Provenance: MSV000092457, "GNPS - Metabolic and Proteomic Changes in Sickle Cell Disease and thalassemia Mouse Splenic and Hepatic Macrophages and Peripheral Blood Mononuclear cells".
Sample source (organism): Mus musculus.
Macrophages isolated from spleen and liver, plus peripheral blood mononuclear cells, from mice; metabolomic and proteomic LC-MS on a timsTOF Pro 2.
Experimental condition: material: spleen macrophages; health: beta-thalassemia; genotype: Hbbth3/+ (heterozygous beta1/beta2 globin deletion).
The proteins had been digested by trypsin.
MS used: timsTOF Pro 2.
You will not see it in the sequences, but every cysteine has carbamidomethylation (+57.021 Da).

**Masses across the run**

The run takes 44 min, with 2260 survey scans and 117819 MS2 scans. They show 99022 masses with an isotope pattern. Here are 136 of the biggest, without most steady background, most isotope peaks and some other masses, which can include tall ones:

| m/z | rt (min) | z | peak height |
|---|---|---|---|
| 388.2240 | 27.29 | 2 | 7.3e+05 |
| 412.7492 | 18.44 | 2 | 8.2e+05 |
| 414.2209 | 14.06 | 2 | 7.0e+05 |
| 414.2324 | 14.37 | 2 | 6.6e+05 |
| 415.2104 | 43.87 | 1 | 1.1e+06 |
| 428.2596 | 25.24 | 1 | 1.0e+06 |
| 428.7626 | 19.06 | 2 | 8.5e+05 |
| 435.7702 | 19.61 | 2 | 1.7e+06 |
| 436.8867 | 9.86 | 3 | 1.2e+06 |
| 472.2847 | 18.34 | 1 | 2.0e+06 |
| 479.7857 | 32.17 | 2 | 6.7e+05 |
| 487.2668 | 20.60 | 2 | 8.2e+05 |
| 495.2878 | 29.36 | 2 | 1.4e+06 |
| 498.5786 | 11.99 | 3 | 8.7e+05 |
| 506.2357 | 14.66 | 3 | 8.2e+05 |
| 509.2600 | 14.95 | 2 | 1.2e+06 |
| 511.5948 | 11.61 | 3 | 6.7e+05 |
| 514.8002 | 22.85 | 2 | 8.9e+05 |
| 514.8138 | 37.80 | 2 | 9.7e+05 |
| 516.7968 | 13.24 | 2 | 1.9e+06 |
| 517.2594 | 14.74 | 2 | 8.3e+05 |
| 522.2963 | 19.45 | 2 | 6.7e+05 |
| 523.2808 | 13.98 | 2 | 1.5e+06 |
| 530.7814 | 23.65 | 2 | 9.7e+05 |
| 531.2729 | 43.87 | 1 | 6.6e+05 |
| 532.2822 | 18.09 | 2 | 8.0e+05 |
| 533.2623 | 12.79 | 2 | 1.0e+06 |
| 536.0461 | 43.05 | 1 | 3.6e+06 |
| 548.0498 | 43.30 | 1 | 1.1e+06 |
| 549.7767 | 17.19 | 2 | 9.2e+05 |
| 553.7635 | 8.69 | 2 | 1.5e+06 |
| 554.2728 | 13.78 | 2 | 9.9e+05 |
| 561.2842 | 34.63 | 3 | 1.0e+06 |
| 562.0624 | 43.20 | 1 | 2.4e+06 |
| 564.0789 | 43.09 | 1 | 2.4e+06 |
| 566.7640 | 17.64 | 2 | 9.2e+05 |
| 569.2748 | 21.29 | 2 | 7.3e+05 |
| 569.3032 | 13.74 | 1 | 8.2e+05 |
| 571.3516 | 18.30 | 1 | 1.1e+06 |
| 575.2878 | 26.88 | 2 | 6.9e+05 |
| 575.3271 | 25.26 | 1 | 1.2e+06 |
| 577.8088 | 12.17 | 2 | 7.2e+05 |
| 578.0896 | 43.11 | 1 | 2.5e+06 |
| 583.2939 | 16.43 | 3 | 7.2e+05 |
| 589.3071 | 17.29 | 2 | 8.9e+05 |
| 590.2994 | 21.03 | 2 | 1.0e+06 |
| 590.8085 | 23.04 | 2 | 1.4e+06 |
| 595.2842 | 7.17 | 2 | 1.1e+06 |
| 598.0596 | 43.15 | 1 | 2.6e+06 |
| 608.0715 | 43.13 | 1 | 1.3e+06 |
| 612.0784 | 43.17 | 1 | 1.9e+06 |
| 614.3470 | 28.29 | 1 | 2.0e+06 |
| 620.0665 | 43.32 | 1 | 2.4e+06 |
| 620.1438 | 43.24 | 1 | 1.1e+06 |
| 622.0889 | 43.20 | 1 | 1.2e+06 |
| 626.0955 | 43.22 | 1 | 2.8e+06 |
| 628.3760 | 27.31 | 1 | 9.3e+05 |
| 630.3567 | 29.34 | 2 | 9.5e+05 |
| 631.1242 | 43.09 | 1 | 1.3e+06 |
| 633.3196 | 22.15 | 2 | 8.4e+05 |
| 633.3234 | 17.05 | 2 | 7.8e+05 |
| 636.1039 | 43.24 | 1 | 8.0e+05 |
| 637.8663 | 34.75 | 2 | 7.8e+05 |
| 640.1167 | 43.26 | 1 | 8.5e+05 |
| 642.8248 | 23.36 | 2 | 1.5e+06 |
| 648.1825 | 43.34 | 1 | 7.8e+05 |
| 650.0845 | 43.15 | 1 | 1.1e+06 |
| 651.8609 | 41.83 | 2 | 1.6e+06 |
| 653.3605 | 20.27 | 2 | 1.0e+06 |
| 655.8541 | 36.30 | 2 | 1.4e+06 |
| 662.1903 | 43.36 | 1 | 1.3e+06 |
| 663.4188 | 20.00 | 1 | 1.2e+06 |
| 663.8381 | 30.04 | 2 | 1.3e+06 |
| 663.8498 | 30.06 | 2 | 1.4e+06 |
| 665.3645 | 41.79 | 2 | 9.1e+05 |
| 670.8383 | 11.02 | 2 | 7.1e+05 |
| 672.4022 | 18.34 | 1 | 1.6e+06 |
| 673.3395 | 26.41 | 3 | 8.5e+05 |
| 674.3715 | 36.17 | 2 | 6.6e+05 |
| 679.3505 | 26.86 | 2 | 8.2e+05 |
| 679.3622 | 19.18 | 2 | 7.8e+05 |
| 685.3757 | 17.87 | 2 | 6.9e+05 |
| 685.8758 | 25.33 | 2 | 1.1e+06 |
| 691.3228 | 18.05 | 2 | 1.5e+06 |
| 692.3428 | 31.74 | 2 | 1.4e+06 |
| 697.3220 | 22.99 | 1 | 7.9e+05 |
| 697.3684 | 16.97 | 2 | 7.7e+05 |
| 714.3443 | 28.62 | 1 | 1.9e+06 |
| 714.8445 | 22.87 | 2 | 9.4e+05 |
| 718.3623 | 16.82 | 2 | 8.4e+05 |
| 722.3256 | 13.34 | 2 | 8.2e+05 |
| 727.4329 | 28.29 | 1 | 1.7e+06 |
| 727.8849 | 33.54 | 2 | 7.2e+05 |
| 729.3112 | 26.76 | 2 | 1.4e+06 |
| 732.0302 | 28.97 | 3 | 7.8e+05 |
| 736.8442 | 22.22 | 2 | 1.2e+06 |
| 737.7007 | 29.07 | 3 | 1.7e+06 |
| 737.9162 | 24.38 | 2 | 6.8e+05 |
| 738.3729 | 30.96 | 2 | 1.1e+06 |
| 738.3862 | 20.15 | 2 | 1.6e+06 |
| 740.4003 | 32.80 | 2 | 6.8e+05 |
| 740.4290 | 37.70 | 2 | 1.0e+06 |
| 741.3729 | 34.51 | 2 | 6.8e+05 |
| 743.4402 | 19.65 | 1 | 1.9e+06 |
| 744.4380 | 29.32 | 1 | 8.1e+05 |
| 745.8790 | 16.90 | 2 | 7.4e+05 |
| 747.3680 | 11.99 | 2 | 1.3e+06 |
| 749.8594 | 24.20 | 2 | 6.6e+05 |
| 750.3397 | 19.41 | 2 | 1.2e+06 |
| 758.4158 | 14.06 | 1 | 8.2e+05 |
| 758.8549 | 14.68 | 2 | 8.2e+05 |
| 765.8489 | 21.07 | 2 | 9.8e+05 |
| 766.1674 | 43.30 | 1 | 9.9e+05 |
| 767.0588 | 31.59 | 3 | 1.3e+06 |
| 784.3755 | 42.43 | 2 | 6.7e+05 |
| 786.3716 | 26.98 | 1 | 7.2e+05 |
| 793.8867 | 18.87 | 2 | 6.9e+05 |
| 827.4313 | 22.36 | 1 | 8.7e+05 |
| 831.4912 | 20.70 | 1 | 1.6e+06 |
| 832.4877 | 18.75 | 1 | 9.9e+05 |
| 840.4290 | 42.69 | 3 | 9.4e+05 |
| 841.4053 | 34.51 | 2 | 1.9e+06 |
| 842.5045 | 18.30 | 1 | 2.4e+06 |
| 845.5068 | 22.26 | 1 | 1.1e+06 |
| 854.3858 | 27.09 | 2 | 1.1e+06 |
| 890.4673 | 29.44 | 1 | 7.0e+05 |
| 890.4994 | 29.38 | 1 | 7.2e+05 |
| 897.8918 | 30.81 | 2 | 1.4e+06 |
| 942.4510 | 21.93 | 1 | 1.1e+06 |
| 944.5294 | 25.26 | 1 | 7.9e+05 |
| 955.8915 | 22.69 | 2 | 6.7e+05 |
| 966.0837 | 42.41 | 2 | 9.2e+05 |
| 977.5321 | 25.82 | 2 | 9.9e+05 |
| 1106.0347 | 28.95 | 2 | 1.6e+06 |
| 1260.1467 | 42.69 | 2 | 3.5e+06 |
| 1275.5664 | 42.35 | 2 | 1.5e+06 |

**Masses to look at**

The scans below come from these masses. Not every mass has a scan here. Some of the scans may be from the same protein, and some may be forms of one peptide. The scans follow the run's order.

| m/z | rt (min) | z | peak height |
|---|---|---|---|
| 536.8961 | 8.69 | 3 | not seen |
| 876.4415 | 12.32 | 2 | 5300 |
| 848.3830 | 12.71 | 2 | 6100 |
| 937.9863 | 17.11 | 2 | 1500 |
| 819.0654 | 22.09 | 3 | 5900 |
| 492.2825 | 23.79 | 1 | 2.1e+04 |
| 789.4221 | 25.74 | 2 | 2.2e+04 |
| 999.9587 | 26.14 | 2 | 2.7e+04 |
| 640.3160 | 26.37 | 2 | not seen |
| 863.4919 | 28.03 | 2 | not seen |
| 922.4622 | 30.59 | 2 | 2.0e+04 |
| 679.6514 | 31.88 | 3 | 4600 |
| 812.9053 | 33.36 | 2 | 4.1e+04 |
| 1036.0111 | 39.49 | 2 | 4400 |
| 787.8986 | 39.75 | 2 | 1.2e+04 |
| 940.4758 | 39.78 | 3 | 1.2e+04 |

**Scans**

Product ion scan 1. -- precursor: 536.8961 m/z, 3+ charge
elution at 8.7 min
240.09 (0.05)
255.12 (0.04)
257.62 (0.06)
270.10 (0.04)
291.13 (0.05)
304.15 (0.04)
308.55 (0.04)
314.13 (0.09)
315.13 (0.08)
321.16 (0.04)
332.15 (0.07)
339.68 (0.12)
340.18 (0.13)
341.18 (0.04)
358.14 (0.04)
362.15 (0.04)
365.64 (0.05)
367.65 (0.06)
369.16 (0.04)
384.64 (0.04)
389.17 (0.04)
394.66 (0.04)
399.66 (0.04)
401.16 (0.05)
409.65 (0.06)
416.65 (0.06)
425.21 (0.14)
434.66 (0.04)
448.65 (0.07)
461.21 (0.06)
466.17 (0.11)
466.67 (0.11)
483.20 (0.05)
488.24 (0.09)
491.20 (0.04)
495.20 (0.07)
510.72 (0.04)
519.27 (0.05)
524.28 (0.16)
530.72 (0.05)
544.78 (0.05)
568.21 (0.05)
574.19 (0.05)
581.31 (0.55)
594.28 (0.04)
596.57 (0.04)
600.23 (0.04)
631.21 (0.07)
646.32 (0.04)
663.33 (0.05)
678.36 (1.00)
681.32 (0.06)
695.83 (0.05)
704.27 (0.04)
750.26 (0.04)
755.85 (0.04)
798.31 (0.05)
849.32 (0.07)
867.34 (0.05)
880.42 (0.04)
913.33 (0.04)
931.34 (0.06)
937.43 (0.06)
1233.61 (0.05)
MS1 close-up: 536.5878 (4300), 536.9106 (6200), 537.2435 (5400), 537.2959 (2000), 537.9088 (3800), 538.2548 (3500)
Candidate sequences:
* YHGHSM[Oxidation]SDPGVSYR (confidence 99%)
Source protein: Pyruvate dehydrogenase E1 component subunit alpha, somatic form, mitochondrial (Pdha1, P35486)
Assignments:
425.21  y3
524.28  y4
581.31  y5
678.36  y6
339.68  y6++
880.42  y8
358.14  b3
495.20  b4
931.34  b8
466.17  b8++
321.16  y2-NH3
399.66  b7-H2O++
867.34  b8-CH4SO
913.33  b8-H2O
332.15  int. HGH
466.67  b8++ M+1

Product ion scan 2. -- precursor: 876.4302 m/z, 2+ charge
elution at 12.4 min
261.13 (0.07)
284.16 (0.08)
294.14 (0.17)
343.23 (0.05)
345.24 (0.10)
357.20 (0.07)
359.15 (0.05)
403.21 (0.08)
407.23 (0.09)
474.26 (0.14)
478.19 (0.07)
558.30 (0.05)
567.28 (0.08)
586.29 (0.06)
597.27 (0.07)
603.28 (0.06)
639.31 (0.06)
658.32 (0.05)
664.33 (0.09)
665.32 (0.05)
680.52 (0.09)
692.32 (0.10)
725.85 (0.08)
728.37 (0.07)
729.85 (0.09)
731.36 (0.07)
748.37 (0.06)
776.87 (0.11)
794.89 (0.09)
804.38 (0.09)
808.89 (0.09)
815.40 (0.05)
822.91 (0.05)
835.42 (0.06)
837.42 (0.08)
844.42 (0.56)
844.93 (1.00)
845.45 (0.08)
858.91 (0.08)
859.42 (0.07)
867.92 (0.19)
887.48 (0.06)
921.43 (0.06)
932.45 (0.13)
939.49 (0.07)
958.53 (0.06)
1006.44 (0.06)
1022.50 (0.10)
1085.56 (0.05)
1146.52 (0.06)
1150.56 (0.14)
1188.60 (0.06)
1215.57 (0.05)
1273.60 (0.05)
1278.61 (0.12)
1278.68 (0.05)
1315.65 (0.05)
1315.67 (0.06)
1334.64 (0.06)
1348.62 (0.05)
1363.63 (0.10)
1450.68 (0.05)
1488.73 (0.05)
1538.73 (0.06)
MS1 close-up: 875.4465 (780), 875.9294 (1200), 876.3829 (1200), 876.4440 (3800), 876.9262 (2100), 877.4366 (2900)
Candidate sequences:
* VTTATEQAEREEIM[Oxidation]K (confidence 90%)
Source protein: Protein numb homolog (Numb, Q9QZS3)
Assignments:
294.14  y2
407.23  y3
665.32  y5
1278.61  y10
1450.68  y12
725.85  y12++
474.26  b5
731.36  b7
729.85  b13++
804.38  y6-NH3
932.45  y7-H2O
1085.56  y9-CH4SO
1315.65  y11-CH4SO
284.16  b3-H2O
844.42  precursor-CH4SO++
867.92  precursor-NH3++
844.93  precursor-CH4SO++ M+1

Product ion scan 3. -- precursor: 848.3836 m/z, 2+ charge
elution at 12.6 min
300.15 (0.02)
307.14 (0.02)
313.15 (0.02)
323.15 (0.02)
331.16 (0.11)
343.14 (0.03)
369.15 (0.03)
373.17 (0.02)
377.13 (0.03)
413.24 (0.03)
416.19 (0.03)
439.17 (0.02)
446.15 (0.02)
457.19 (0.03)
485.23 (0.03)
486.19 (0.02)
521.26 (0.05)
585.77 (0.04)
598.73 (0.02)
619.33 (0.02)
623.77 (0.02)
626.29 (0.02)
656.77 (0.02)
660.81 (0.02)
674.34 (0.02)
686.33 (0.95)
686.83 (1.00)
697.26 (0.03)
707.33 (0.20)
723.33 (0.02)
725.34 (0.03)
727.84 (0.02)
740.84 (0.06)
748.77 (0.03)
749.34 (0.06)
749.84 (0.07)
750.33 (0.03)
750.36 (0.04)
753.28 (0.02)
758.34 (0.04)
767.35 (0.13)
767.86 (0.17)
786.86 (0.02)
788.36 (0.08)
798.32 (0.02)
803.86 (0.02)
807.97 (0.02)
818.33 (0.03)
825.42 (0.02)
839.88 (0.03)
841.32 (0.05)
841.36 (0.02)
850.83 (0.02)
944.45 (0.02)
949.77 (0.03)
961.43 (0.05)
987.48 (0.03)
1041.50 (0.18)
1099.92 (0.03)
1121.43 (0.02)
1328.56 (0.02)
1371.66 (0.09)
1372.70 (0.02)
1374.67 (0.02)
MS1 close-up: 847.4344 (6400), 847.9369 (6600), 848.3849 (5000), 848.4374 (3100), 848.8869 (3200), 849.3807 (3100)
Candidate sequences: unknown

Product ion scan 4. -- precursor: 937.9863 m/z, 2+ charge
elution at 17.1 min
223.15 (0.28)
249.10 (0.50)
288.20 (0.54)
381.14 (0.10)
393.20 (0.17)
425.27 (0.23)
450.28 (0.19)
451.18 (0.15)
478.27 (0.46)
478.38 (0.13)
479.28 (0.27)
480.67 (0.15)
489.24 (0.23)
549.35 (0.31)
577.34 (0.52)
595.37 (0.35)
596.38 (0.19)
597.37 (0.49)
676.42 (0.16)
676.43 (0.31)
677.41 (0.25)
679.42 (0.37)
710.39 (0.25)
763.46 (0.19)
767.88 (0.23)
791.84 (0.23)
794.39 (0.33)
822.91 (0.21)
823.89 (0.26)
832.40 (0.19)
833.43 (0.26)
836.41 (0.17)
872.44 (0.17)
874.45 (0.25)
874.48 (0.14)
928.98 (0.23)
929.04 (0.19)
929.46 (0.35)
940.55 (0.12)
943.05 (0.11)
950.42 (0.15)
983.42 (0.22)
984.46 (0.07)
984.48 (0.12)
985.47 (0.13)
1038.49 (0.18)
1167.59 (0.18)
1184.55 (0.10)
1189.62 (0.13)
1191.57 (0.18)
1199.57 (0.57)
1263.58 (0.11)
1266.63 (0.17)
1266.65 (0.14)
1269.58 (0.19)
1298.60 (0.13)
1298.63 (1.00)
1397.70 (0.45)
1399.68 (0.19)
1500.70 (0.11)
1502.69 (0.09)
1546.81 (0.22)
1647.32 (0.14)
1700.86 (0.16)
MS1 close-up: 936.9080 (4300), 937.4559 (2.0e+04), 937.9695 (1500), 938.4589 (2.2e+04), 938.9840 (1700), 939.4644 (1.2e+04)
Candidate sequences:
* LVQHVVSQNCDGLHLR (confidence 99%)
Source protein: NAD-dependent protein deacetylase sirtuin-7 (Sirt7, Q8BKJ9)
Assignments:
288.20  y2
425.27  y3
595.37  y5
710.39  y6
984.48  y8
1199.57  y10
1298.63  y11
1397.70  y12
767.88  y13++
478.27  b4
577.34  b5
676.42  b6
763.46  b7
794.39  b14++
1700.86  b15
822.91  y14-H2O++
872.44  y15-H2O++
874.48  b8-NH3
1263.58  b11-NH3
450.28  a4
928.98  precursor-H2O++
929.46  precursor-NH3++
985.47  y8 M+1

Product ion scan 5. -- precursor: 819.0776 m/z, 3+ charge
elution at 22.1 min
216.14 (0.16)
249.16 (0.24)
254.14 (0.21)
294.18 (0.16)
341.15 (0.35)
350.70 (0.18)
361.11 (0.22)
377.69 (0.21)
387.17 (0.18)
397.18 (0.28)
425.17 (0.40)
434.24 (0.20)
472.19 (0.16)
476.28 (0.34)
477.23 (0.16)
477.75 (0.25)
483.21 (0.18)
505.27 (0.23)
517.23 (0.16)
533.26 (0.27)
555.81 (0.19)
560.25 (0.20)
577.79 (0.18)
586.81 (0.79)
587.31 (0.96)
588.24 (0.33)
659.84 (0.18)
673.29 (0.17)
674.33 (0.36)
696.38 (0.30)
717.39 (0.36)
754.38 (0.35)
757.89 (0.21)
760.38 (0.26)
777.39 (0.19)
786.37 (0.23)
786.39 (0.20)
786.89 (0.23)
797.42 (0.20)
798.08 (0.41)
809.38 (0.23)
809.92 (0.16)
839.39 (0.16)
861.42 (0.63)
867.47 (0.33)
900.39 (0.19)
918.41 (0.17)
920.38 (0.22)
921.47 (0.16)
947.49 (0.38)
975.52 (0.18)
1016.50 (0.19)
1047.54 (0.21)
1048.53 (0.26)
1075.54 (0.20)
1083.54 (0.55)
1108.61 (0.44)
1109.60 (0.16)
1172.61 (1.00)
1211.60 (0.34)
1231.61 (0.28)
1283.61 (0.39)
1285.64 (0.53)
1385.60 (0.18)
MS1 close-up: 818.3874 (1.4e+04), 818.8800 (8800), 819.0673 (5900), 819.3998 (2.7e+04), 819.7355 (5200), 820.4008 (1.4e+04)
Candidate sequences:
* GRPVSAADLSEAEPTLTHM[Oxidation]SITR (confidence 90%)
Source protein: NAD-dependent protein deacetylase sirtuin-7 (Sirt7, Q8BKJ9)
Assignments:
476.28  y4
760.38  y6
861.42  y7
1075.54  y9
1172.61  y10
586.81  y10++
754.38  b8
867.47  b9
434.24  b9++
477.75  b10++
1083.54  b11
577.79  b12++
1283.61  b13
696.38  y6-CH4SO
797.42  y7-CH4SO
1108.61  y10-CH4SO
786.37  y14-NH3++
533.26  b11-H2O++
587.31  y10++ M+1

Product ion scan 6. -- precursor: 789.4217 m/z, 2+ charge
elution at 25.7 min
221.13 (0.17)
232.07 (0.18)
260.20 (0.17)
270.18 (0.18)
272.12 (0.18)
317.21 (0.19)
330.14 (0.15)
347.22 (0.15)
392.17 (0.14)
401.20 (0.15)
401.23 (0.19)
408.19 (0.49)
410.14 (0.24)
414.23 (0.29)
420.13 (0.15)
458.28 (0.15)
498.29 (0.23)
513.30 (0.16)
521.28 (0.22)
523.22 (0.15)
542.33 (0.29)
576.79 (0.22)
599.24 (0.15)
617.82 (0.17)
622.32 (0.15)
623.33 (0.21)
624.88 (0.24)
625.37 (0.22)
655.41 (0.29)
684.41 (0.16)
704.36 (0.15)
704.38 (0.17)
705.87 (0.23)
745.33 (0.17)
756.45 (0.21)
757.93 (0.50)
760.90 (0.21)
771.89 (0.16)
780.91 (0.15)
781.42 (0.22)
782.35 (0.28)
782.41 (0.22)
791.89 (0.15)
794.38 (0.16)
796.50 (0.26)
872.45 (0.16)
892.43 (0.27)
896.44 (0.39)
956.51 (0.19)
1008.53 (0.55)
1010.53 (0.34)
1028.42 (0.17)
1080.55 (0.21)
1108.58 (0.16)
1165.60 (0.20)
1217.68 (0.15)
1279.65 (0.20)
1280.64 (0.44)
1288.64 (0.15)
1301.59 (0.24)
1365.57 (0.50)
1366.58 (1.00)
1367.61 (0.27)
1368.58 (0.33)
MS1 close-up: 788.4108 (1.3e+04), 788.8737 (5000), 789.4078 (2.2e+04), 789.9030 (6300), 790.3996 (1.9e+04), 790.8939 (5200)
Candidate sequences:
* GLKDGVILCTLM[Oxidation]NK (confidence 99%)
Source protein: Calponin-2 (Cnn2, Q08093)
Assignments:
408.19  y3
521.28  y4
622.32  y5
782.35  y6
1008.53  y8
1279.65  y11
704.38  y12++
760.90  y13++
414.23  b4
796.50  b8
956.51  b9
780.91  precursor-NH3++
781.42  precursor-NH3++ M+1

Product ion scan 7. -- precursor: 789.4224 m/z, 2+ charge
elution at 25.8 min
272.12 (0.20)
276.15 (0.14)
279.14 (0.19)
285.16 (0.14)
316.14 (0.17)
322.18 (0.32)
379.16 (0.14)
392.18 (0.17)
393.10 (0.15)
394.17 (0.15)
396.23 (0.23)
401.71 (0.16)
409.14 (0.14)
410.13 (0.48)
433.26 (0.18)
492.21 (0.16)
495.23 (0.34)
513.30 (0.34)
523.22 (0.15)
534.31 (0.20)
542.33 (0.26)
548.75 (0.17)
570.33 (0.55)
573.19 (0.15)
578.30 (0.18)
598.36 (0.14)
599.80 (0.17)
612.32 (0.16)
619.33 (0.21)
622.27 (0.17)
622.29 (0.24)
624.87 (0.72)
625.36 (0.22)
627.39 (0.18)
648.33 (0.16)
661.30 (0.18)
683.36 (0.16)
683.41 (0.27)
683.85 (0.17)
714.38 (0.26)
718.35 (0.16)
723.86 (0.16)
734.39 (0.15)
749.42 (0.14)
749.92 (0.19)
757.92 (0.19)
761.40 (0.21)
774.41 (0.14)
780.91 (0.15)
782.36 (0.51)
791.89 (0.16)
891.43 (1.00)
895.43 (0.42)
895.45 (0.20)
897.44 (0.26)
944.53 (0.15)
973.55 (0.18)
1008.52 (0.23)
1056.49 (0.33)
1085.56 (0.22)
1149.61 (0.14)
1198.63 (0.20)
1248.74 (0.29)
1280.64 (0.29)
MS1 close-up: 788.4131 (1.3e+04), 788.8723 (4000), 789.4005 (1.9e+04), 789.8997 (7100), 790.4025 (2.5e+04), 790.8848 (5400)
Candidate sequences:
* GLKDGVILCTLM[Oxidation]NK (confidence 60%)
Source protein: Calponin-2 (Cnn2, Q08093), if the peptide is right
Assignments:
782.36  y6
895.45  y7
1008.52  y8
570.33  b6
683.41  b7
718.35  y6-CH4SO
944.53  y8-CH4SO
396.23  b4-H2O
542.33  a6
780.91  precursor-NH3++

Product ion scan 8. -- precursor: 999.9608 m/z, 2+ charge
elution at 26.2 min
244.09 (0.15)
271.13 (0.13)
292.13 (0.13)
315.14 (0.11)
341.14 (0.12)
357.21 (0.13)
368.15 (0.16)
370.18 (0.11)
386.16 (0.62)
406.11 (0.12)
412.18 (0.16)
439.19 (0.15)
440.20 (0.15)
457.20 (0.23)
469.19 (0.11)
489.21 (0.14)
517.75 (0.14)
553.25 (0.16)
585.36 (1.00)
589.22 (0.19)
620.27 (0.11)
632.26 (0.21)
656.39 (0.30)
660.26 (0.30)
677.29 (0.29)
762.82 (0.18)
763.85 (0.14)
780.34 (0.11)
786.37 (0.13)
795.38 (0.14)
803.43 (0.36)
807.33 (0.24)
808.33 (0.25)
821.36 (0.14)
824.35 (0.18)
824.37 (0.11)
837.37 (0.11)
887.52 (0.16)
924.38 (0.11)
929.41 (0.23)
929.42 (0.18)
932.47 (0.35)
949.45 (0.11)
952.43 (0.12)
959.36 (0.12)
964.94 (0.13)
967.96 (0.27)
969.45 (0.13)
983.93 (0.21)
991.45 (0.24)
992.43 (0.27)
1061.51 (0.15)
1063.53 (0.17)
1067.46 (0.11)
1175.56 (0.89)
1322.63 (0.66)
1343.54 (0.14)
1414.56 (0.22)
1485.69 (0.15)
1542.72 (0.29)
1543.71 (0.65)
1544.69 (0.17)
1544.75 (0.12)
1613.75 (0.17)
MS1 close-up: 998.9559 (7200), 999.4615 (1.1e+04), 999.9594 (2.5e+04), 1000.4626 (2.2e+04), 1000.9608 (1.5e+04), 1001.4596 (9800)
Candidate sequences:
* AANEAGYFNEEM[Oxidation]APIEVK (confidence 99%)
Source protein: 3-ketoacyl-CoA thiolase, mitochondrial (Acaa2, Q8BWT1)
Assignments:
585.36  y5
656.39  y6
803.43  y7
932.47  y8
1061.51  y9
1175.56  y10
1322.63  y11
1485.69  y12
1542.72  y13
1613.75  y14
386.16  b4
457.20  b5
677.29  b7
824.35  b8
1067.46  b10
1343.54  b12
1414.56  b13
357.21  y3-H2O
368.15  b4-H2O
439.19  b5-H2O
660.26  b7-NH3
807.33  b8-NH3
967.96  precursor-CH4SO++
991.45  precursor-NH3++
292.13  int. AGY

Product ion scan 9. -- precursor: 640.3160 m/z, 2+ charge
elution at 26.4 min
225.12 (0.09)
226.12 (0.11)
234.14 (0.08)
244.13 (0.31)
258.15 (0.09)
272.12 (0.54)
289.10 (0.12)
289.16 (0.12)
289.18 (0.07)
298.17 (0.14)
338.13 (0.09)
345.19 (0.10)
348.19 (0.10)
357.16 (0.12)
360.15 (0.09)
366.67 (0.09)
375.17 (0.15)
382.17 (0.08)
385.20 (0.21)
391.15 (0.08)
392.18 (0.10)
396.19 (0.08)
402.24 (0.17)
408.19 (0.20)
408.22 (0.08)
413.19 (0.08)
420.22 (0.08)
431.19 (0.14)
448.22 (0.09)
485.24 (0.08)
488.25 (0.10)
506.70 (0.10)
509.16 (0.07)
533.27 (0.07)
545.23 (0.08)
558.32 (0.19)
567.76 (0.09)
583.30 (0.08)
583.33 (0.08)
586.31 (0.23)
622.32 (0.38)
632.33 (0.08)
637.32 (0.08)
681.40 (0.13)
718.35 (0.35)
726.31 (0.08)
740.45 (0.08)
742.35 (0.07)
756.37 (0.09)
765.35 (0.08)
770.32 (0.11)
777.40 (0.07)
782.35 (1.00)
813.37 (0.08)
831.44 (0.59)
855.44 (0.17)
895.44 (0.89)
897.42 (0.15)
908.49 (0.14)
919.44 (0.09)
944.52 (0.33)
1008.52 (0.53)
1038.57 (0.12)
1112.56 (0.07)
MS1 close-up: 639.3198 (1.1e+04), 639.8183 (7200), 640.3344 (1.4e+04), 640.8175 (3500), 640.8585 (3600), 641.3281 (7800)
Relative to scan 6, this peptide measures about 298.21 Da lighter. Recurring here: scan 6's y3, y5, y6 and y8.
Candidate sequences:
* DGVILCTLM[Oxidation]NK (confidence 99%)
Source protein: Calponin-2 (Cnn2, Q08093)
Assignments:
408.19  y3
622.32  y5
782.35  y6
895.44  y7
448.22  y7++
1008.52  y8
272.12  b3
385.20  b4
558.32  y5-CH4SO
718.35  y6-CH4SO
831.44  y7-CH4SO
944.52  y8-CH4SO
244.13  a3
488.25  int. ILCT

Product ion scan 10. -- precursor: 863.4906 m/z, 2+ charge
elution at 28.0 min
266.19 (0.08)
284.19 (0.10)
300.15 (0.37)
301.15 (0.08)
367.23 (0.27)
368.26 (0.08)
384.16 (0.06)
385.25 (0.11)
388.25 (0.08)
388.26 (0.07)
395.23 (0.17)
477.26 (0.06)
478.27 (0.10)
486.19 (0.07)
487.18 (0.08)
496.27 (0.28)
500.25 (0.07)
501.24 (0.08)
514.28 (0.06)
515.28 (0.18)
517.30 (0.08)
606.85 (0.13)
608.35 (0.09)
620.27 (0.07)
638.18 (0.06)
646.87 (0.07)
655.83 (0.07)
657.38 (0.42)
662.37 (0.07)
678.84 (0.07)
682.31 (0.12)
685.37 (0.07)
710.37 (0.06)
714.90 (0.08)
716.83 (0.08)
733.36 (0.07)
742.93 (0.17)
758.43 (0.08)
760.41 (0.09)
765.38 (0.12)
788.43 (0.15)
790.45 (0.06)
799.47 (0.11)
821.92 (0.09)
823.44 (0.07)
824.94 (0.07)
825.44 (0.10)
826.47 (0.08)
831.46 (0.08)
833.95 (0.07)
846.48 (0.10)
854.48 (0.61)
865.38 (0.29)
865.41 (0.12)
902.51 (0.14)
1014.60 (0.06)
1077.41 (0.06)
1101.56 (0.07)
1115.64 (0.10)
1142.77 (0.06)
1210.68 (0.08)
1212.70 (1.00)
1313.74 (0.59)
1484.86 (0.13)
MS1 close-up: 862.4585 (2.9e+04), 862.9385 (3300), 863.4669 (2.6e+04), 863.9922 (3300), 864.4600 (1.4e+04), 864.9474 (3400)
Candidate sequences:
* ELGITPTIIRDEQLK (confidence 99%)
Source protein: Probable aminopeptidase NPEPL1 (Npepl1, Q6NSR8)
Assignments:
388.26  y3
517.30  y4
788.43  y6
1014.60  y8
1115.64  y9
1212.70  y10
606.85  y10++
1313.74  y11
657.38  y11++
300.15  b3
514.28  b5
790.45  b14++
395.23  b4-H2O
496.27  b5-H2O
854.48  precursor-H2O++
385.25  int. LGIT

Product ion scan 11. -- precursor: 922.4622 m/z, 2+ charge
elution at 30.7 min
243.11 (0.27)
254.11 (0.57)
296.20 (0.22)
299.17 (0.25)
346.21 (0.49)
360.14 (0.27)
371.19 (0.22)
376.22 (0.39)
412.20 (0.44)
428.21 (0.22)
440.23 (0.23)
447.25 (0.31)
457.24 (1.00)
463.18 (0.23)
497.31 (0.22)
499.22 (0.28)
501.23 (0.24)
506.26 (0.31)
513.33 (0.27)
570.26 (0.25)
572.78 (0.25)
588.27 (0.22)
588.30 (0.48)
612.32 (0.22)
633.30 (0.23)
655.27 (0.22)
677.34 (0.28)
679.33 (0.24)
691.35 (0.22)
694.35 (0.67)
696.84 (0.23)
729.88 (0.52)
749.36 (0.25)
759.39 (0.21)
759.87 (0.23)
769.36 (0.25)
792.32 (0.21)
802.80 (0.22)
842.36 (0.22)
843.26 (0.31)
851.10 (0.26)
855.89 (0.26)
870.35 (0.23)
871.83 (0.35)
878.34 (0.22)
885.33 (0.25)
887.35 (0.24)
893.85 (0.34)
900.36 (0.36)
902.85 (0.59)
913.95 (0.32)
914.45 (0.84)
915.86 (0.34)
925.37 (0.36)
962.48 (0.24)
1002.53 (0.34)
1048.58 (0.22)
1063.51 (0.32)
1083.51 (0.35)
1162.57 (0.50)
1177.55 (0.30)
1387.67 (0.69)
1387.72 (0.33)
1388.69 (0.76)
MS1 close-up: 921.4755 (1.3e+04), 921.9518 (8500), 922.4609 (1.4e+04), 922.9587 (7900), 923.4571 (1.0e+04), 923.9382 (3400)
Candidate sequences:
* GTLGQPLNWEAATEAASK (confidence 90%)
Source protein: NAD-dependent protein deacetylase sirtuin-7 (Sirt7, Q8BKJ9)
Assignments:
376.22  y4
677.34  y7
1063.51  y10
1177.55  y11
1387.67  y13
694.35  y13++
457.24  b5
588.30  y6-H2O
749.36  y14-H2O++
913.95  precursor-NH3++
299.17  int. LGQ
1388.69  y13 M+1

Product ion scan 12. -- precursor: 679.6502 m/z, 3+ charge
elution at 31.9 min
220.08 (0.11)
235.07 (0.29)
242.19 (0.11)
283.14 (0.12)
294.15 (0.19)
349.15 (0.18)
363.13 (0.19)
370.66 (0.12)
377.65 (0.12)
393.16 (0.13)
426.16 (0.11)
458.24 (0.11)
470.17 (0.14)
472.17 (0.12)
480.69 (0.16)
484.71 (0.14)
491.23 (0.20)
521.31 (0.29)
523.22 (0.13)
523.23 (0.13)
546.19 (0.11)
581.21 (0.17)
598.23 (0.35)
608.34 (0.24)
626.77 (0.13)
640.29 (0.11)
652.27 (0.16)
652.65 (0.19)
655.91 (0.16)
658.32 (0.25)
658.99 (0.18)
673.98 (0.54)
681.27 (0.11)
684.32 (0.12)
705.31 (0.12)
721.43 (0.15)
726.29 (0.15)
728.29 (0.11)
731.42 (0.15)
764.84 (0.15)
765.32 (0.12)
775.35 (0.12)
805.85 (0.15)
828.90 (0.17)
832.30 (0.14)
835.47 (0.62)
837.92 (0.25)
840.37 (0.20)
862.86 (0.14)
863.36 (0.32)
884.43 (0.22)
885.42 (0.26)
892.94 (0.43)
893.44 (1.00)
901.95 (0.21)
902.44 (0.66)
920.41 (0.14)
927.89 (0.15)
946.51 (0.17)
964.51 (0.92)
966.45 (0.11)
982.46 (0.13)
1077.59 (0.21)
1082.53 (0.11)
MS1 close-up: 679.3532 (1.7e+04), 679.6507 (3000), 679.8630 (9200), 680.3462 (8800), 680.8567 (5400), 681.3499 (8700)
Candidate sequences:
* SM[Oxidation]QNW[Dioxidation]HQLENLSNFIK (confidence 85%)
Source protein: Calponin-2 (Cnn2, Q08093)
Assignments:
521.31  y4
608.34  y5
721.43  y6
835.47  y7
964.51  y8
1077.59  y9
837.92  y13++
901.95  y14++
235.07  b2
363.13  b3
832.30  b6
480.69  b7++
242.19  y2-H2O
946.51  y8-H2O
828.90  y13-H2O++
892.94  y14-H2O++
893.44  y14-NH3++
966.45  y15-H2O++
472.17  b7-NH3++
658.32  precursor-CH4SO+++
673.98  precursor-NH3+++
598.23  int. QNW[Dioxidation]H

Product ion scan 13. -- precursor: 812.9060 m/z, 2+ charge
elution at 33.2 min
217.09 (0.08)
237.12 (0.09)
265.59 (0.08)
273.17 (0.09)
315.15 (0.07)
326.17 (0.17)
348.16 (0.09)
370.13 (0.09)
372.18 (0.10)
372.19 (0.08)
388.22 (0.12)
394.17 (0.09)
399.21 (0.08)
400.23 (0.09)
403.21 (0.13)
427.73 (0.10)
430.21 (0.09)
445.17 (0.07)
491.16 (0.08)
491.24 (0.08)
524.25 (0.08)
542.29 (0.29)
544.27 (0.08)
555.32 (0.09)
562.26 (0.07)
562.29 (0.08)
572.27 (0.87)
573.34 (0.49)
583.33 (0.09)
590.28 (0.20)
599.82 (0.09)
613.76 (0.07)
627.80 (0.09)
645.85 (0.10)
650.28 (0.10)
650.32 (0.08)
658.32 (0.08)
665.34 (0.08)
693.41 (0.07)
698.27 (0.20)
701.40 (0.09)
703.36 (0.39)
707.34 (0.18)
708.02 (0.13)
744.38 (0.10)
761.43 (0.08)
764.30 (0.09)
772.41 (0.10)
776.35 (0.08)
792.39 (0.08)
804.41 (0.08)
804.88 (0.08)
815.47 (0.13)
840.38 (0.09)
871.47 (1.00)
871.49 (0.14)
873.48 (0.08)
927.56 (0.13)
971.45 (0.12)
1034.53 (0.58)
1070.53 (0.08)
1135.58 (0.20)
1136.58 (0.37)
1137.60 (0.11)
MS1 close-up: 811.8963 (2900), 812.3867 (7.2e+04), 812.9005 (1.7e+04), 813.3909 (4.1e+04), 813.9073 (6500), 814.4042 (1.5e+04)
Candidate sequences:
* [Gln->pyro-Glu]-QVNDEELLQPSLTR (confidence 60%)
Source protein: Syntaxin-17 (Stx17, Q9D0I4), if the peptide is right
Assignments:
573.34  y5
701.40  y6
927.56  y8
698.27  b6
555.32  y5-H2O
804.41  precursor-NH3++

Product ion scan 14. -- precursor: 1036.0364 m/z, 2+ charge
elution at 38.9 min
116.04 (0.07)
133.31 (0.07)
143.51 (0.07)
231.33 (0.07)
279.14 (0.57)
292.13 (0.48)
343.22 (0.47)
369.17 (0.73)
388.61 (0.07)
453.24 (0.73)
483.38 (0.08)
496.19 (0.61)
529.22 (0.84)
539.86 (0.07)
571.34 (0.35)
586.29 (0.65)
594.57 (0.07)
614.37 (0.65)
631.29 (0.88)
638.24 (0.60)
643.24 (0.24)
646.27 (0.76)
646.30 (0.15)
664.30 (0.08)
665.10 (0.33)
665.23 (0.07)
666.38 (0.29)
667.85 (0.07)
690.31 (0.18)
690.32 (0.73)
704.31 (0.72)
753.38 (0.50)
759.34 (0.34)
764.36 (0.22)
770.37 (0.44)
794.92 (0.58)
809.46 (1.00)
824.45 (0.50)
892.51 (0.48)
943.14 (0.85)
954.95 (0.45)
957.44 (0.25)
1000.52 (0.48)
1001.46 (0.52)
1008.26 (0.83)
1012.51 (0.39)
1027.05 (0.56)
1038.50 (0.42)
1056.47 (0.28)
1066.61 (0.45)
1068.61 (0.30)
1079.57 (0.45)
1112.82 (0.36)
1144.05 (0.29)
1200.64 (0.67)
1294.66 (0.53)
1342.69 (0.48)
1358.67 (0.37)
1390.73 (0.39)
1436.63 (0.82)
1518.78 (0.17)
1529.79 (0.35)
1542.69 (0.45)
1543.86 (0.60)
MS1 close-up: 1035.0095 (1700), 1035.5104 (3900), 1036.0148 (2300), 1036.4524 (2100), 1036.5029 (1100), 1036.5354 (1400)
Candidate sequences: no confident match

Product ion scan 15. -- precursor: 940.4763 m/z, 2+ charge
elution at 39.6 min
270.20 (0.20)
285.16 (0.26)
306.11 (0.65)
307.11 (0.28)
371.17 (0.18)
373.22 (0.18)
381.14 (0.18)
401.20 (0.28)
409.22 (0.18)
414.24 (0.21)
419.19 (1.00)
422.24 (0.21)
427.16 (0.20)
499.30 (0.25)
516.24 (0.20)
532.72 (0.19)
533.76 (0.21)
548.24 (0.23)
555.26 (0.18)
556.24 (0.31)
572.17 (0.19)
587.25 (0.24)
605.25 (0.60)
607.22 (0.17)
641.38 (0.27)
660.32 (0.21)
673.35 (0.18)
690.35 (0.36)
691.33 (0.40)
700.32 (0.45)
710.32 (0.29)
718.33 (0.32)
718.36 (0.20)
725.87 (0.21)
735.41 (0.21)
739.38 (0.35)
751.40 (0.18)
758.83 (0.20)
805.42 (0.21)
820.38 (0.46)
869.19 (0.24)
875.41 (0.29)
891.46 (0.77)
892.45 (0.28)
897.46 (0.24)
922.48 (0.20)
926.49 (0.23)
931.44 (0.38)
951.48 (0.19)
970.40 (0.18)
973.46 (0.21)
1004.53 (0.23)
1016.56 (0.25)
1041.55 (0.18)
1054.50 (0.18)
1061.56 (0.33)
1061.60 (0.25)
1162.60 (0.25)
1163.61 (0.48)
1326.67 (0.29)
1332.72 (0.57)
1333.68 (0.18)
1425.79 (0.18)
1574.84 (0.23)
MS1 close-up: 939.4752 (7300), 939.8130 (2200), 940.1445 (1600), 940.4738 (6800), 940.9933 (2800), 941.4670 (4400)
Candidate sequences:
* SW[Dioxidation]IEGLTGLSIGPDFQK (confidence 90%)
Source protein: Calponin-2 (Cnn2, Q08093)
Assignments:
422.24  y3
691.33  y6
891.46  y8
1004.53  y9
1061.56  y10
1162.60  y11
1332.72  y13
1574.84  y15
306.11  b2
419.19  b3
605.25  b5
718.33  b6
587.25  b5-H2O
700.32  b6-H2O

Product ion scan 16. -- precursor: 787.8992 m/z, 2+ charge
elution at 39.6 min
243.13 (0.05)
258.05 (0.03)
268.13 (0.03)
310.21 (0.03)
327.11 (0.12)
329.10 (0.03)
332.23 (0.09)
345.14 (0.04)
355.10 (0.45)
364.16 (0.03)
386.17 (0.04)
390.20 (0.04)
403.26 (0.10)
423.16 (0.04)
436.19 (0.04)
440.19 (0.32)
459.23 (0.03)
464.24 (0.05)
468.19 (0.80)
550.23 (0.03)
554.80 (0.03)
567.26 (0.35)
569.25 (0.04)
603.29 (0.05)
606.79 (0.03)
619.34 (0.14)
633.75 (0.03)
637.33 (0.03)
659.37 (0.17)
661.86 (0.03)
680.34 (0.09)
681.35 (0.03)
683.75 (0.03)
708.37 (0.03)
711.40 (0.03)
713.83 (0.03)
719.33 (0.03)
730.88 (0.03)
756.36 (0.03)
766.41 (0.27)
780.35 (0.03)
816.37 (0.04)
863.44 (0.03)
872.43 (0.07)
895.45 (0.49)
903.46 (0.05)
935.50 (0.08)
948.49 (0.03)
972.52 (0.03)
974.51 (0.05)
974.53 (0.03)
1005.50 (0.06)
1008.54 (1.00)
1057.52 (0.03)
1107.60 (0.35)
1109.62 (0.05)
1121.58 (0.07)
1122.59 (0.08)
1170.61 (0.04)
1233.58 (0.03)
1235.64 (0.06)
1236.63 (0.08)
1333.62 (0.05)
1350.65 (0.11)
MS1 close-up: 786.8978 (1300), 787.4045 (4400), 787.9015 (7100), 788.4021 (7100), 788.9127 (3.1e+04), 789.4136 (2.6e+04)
Candidate sequences:
* CN[Ammonia-loss]PLVLEFTDAGKK (confidence 90%)
Source protein: MLV-related proviral Env polyprotein (P10404)
Assignments:
332.23  y3
403.26  y4
619.34  y6
766.41  y7
895.45  y8
1008.54  y9
1107.60  y10
659.37  y12++
258.05  b2
355.10  b3
468.19  b4
567.26  b5
680.34  b6
1057.52  b9
550.23  b5-NH3
327.11  a3
440.19  a4
345.14  int. TDAG

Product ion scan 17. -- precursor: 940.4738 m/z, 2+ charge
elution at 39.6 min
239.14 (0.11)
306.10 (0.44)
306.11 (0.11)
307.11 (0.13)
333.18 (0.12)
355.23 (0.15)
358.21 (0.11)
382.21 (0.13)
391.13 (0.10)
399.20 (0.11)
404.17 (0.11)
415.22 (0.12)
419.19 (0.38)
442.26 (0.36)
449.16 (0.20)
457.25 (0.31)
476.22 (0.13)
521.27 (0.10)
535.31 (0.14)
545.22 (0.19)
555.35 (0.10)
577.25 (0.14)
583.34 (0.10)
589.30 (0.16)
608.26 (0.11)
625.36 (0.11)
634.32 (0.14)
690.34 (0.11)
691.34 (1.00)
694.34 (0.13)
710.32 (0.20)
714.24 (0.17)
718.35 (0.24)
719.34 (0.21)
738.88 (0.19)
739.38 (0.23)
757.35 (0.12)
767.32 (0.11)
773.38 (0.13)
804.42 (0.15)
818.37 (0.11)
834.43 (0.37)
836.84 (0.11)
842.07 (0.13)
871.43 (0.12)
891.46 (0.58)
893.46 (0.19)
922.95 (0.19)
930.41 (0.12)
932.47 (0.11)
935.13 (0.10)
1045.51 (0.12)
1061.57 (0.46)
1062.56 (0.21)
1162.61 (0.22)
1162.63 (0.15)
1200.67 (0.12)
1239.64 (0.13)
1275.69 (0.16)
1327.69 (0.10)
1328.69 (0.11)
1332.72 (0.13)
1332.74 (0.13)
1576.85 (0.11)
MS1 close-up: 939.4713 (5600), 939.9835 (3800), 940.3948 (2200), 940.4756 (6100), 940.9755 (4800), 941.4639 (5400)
Same precursor as scan 15 and at about the same time. Recurring here: that scan's b2, b3, b6, y6, y8, y10, y11 and y13.
Candidate sequences:
* SW[Dioxidation]IEGLTGLSIGPDFQK (confidence 85%)
Source protein: Calponin-2 (Cnn2, Q08093)
Assignments:
634.32  y5
691.34  y6
804.42  y7
891.46  y8
1061.57  y10
1162.61  y11
1275.69  y12
1332.72  y13
306.11  b2
419.19  b3
718.35  b6

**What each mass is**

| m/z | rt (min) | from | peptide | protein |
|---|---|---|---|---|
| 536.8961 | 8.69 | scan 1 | YHGHSM[Oxidation]SDPGVSYR | Pdha1 |
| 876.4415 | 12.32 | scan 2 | VTTATEQAEREEIM[Oxidation]K | Numb |
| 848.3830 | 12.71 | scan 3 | not assigned | - |
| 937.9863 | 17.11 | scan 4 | LVQHVVSQNCDGLHLR | Sirt7 |
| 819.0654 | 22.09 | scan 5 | GRPVSAADLSEAEPTLTHM[Oxidation]SITR | Sirt7 |
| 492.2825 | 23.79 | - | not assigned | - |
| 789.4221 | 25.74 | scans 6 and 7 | GLKDGVILCTLM[Oxidation]NK | Cnn2 |
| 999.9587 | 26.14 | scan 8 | AANEAGYFNEEM[Oxidation]APIEVK | Acaa2 |
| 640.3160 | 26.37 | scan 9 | DGVILCTLM[Oxidation]NK | Cnn2 |
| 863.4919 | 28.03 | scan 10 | ELGITPTIIRDEQLK | Npepl1 |
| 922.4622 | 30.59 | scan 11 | GTLGQPLNWEAATEAASK | Sirt7 |
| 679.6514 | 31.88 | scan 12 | SM[Oxidation]QNW[Dioxidation]HQLENLSNFIK | Cnn2 |
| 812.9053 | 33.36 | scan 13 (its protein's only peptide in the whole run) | [Gln->pyro-Glu]-QVNDEELLQPSLTR (uncertain) | Stx17, if the peptide is right (rests on one peptide) |
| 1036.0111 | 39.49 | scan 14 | not assigned | - |
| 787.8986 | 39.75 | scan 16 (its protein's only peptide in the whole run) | CN[Ammonia-loss]PLVLEFTDAGKK | MLV-related proviral Env polyprotein (P10404) (rests on one peptide) |
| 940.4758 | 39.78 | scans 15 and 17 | SW[Dioxidation]IEGLTGLSIGPDFQK | Cnn2 |

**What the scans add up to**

- Scans 4, 5 and 11: 3 peptides of NAD-dependent protein deacetylase sirtuin-7 (Sirt7, Q8BKJ9). These scans cover residues 133-155, 161-176 and 244-261 of its 402 residues.
- Scans 6, 9, 12, 15 and 17: 4 peptides of Calponin-2 (Cnn2, Q08093). These scans cover residues 36-66 and 78-93 of its 305 residues. Scan 7 may belong here too.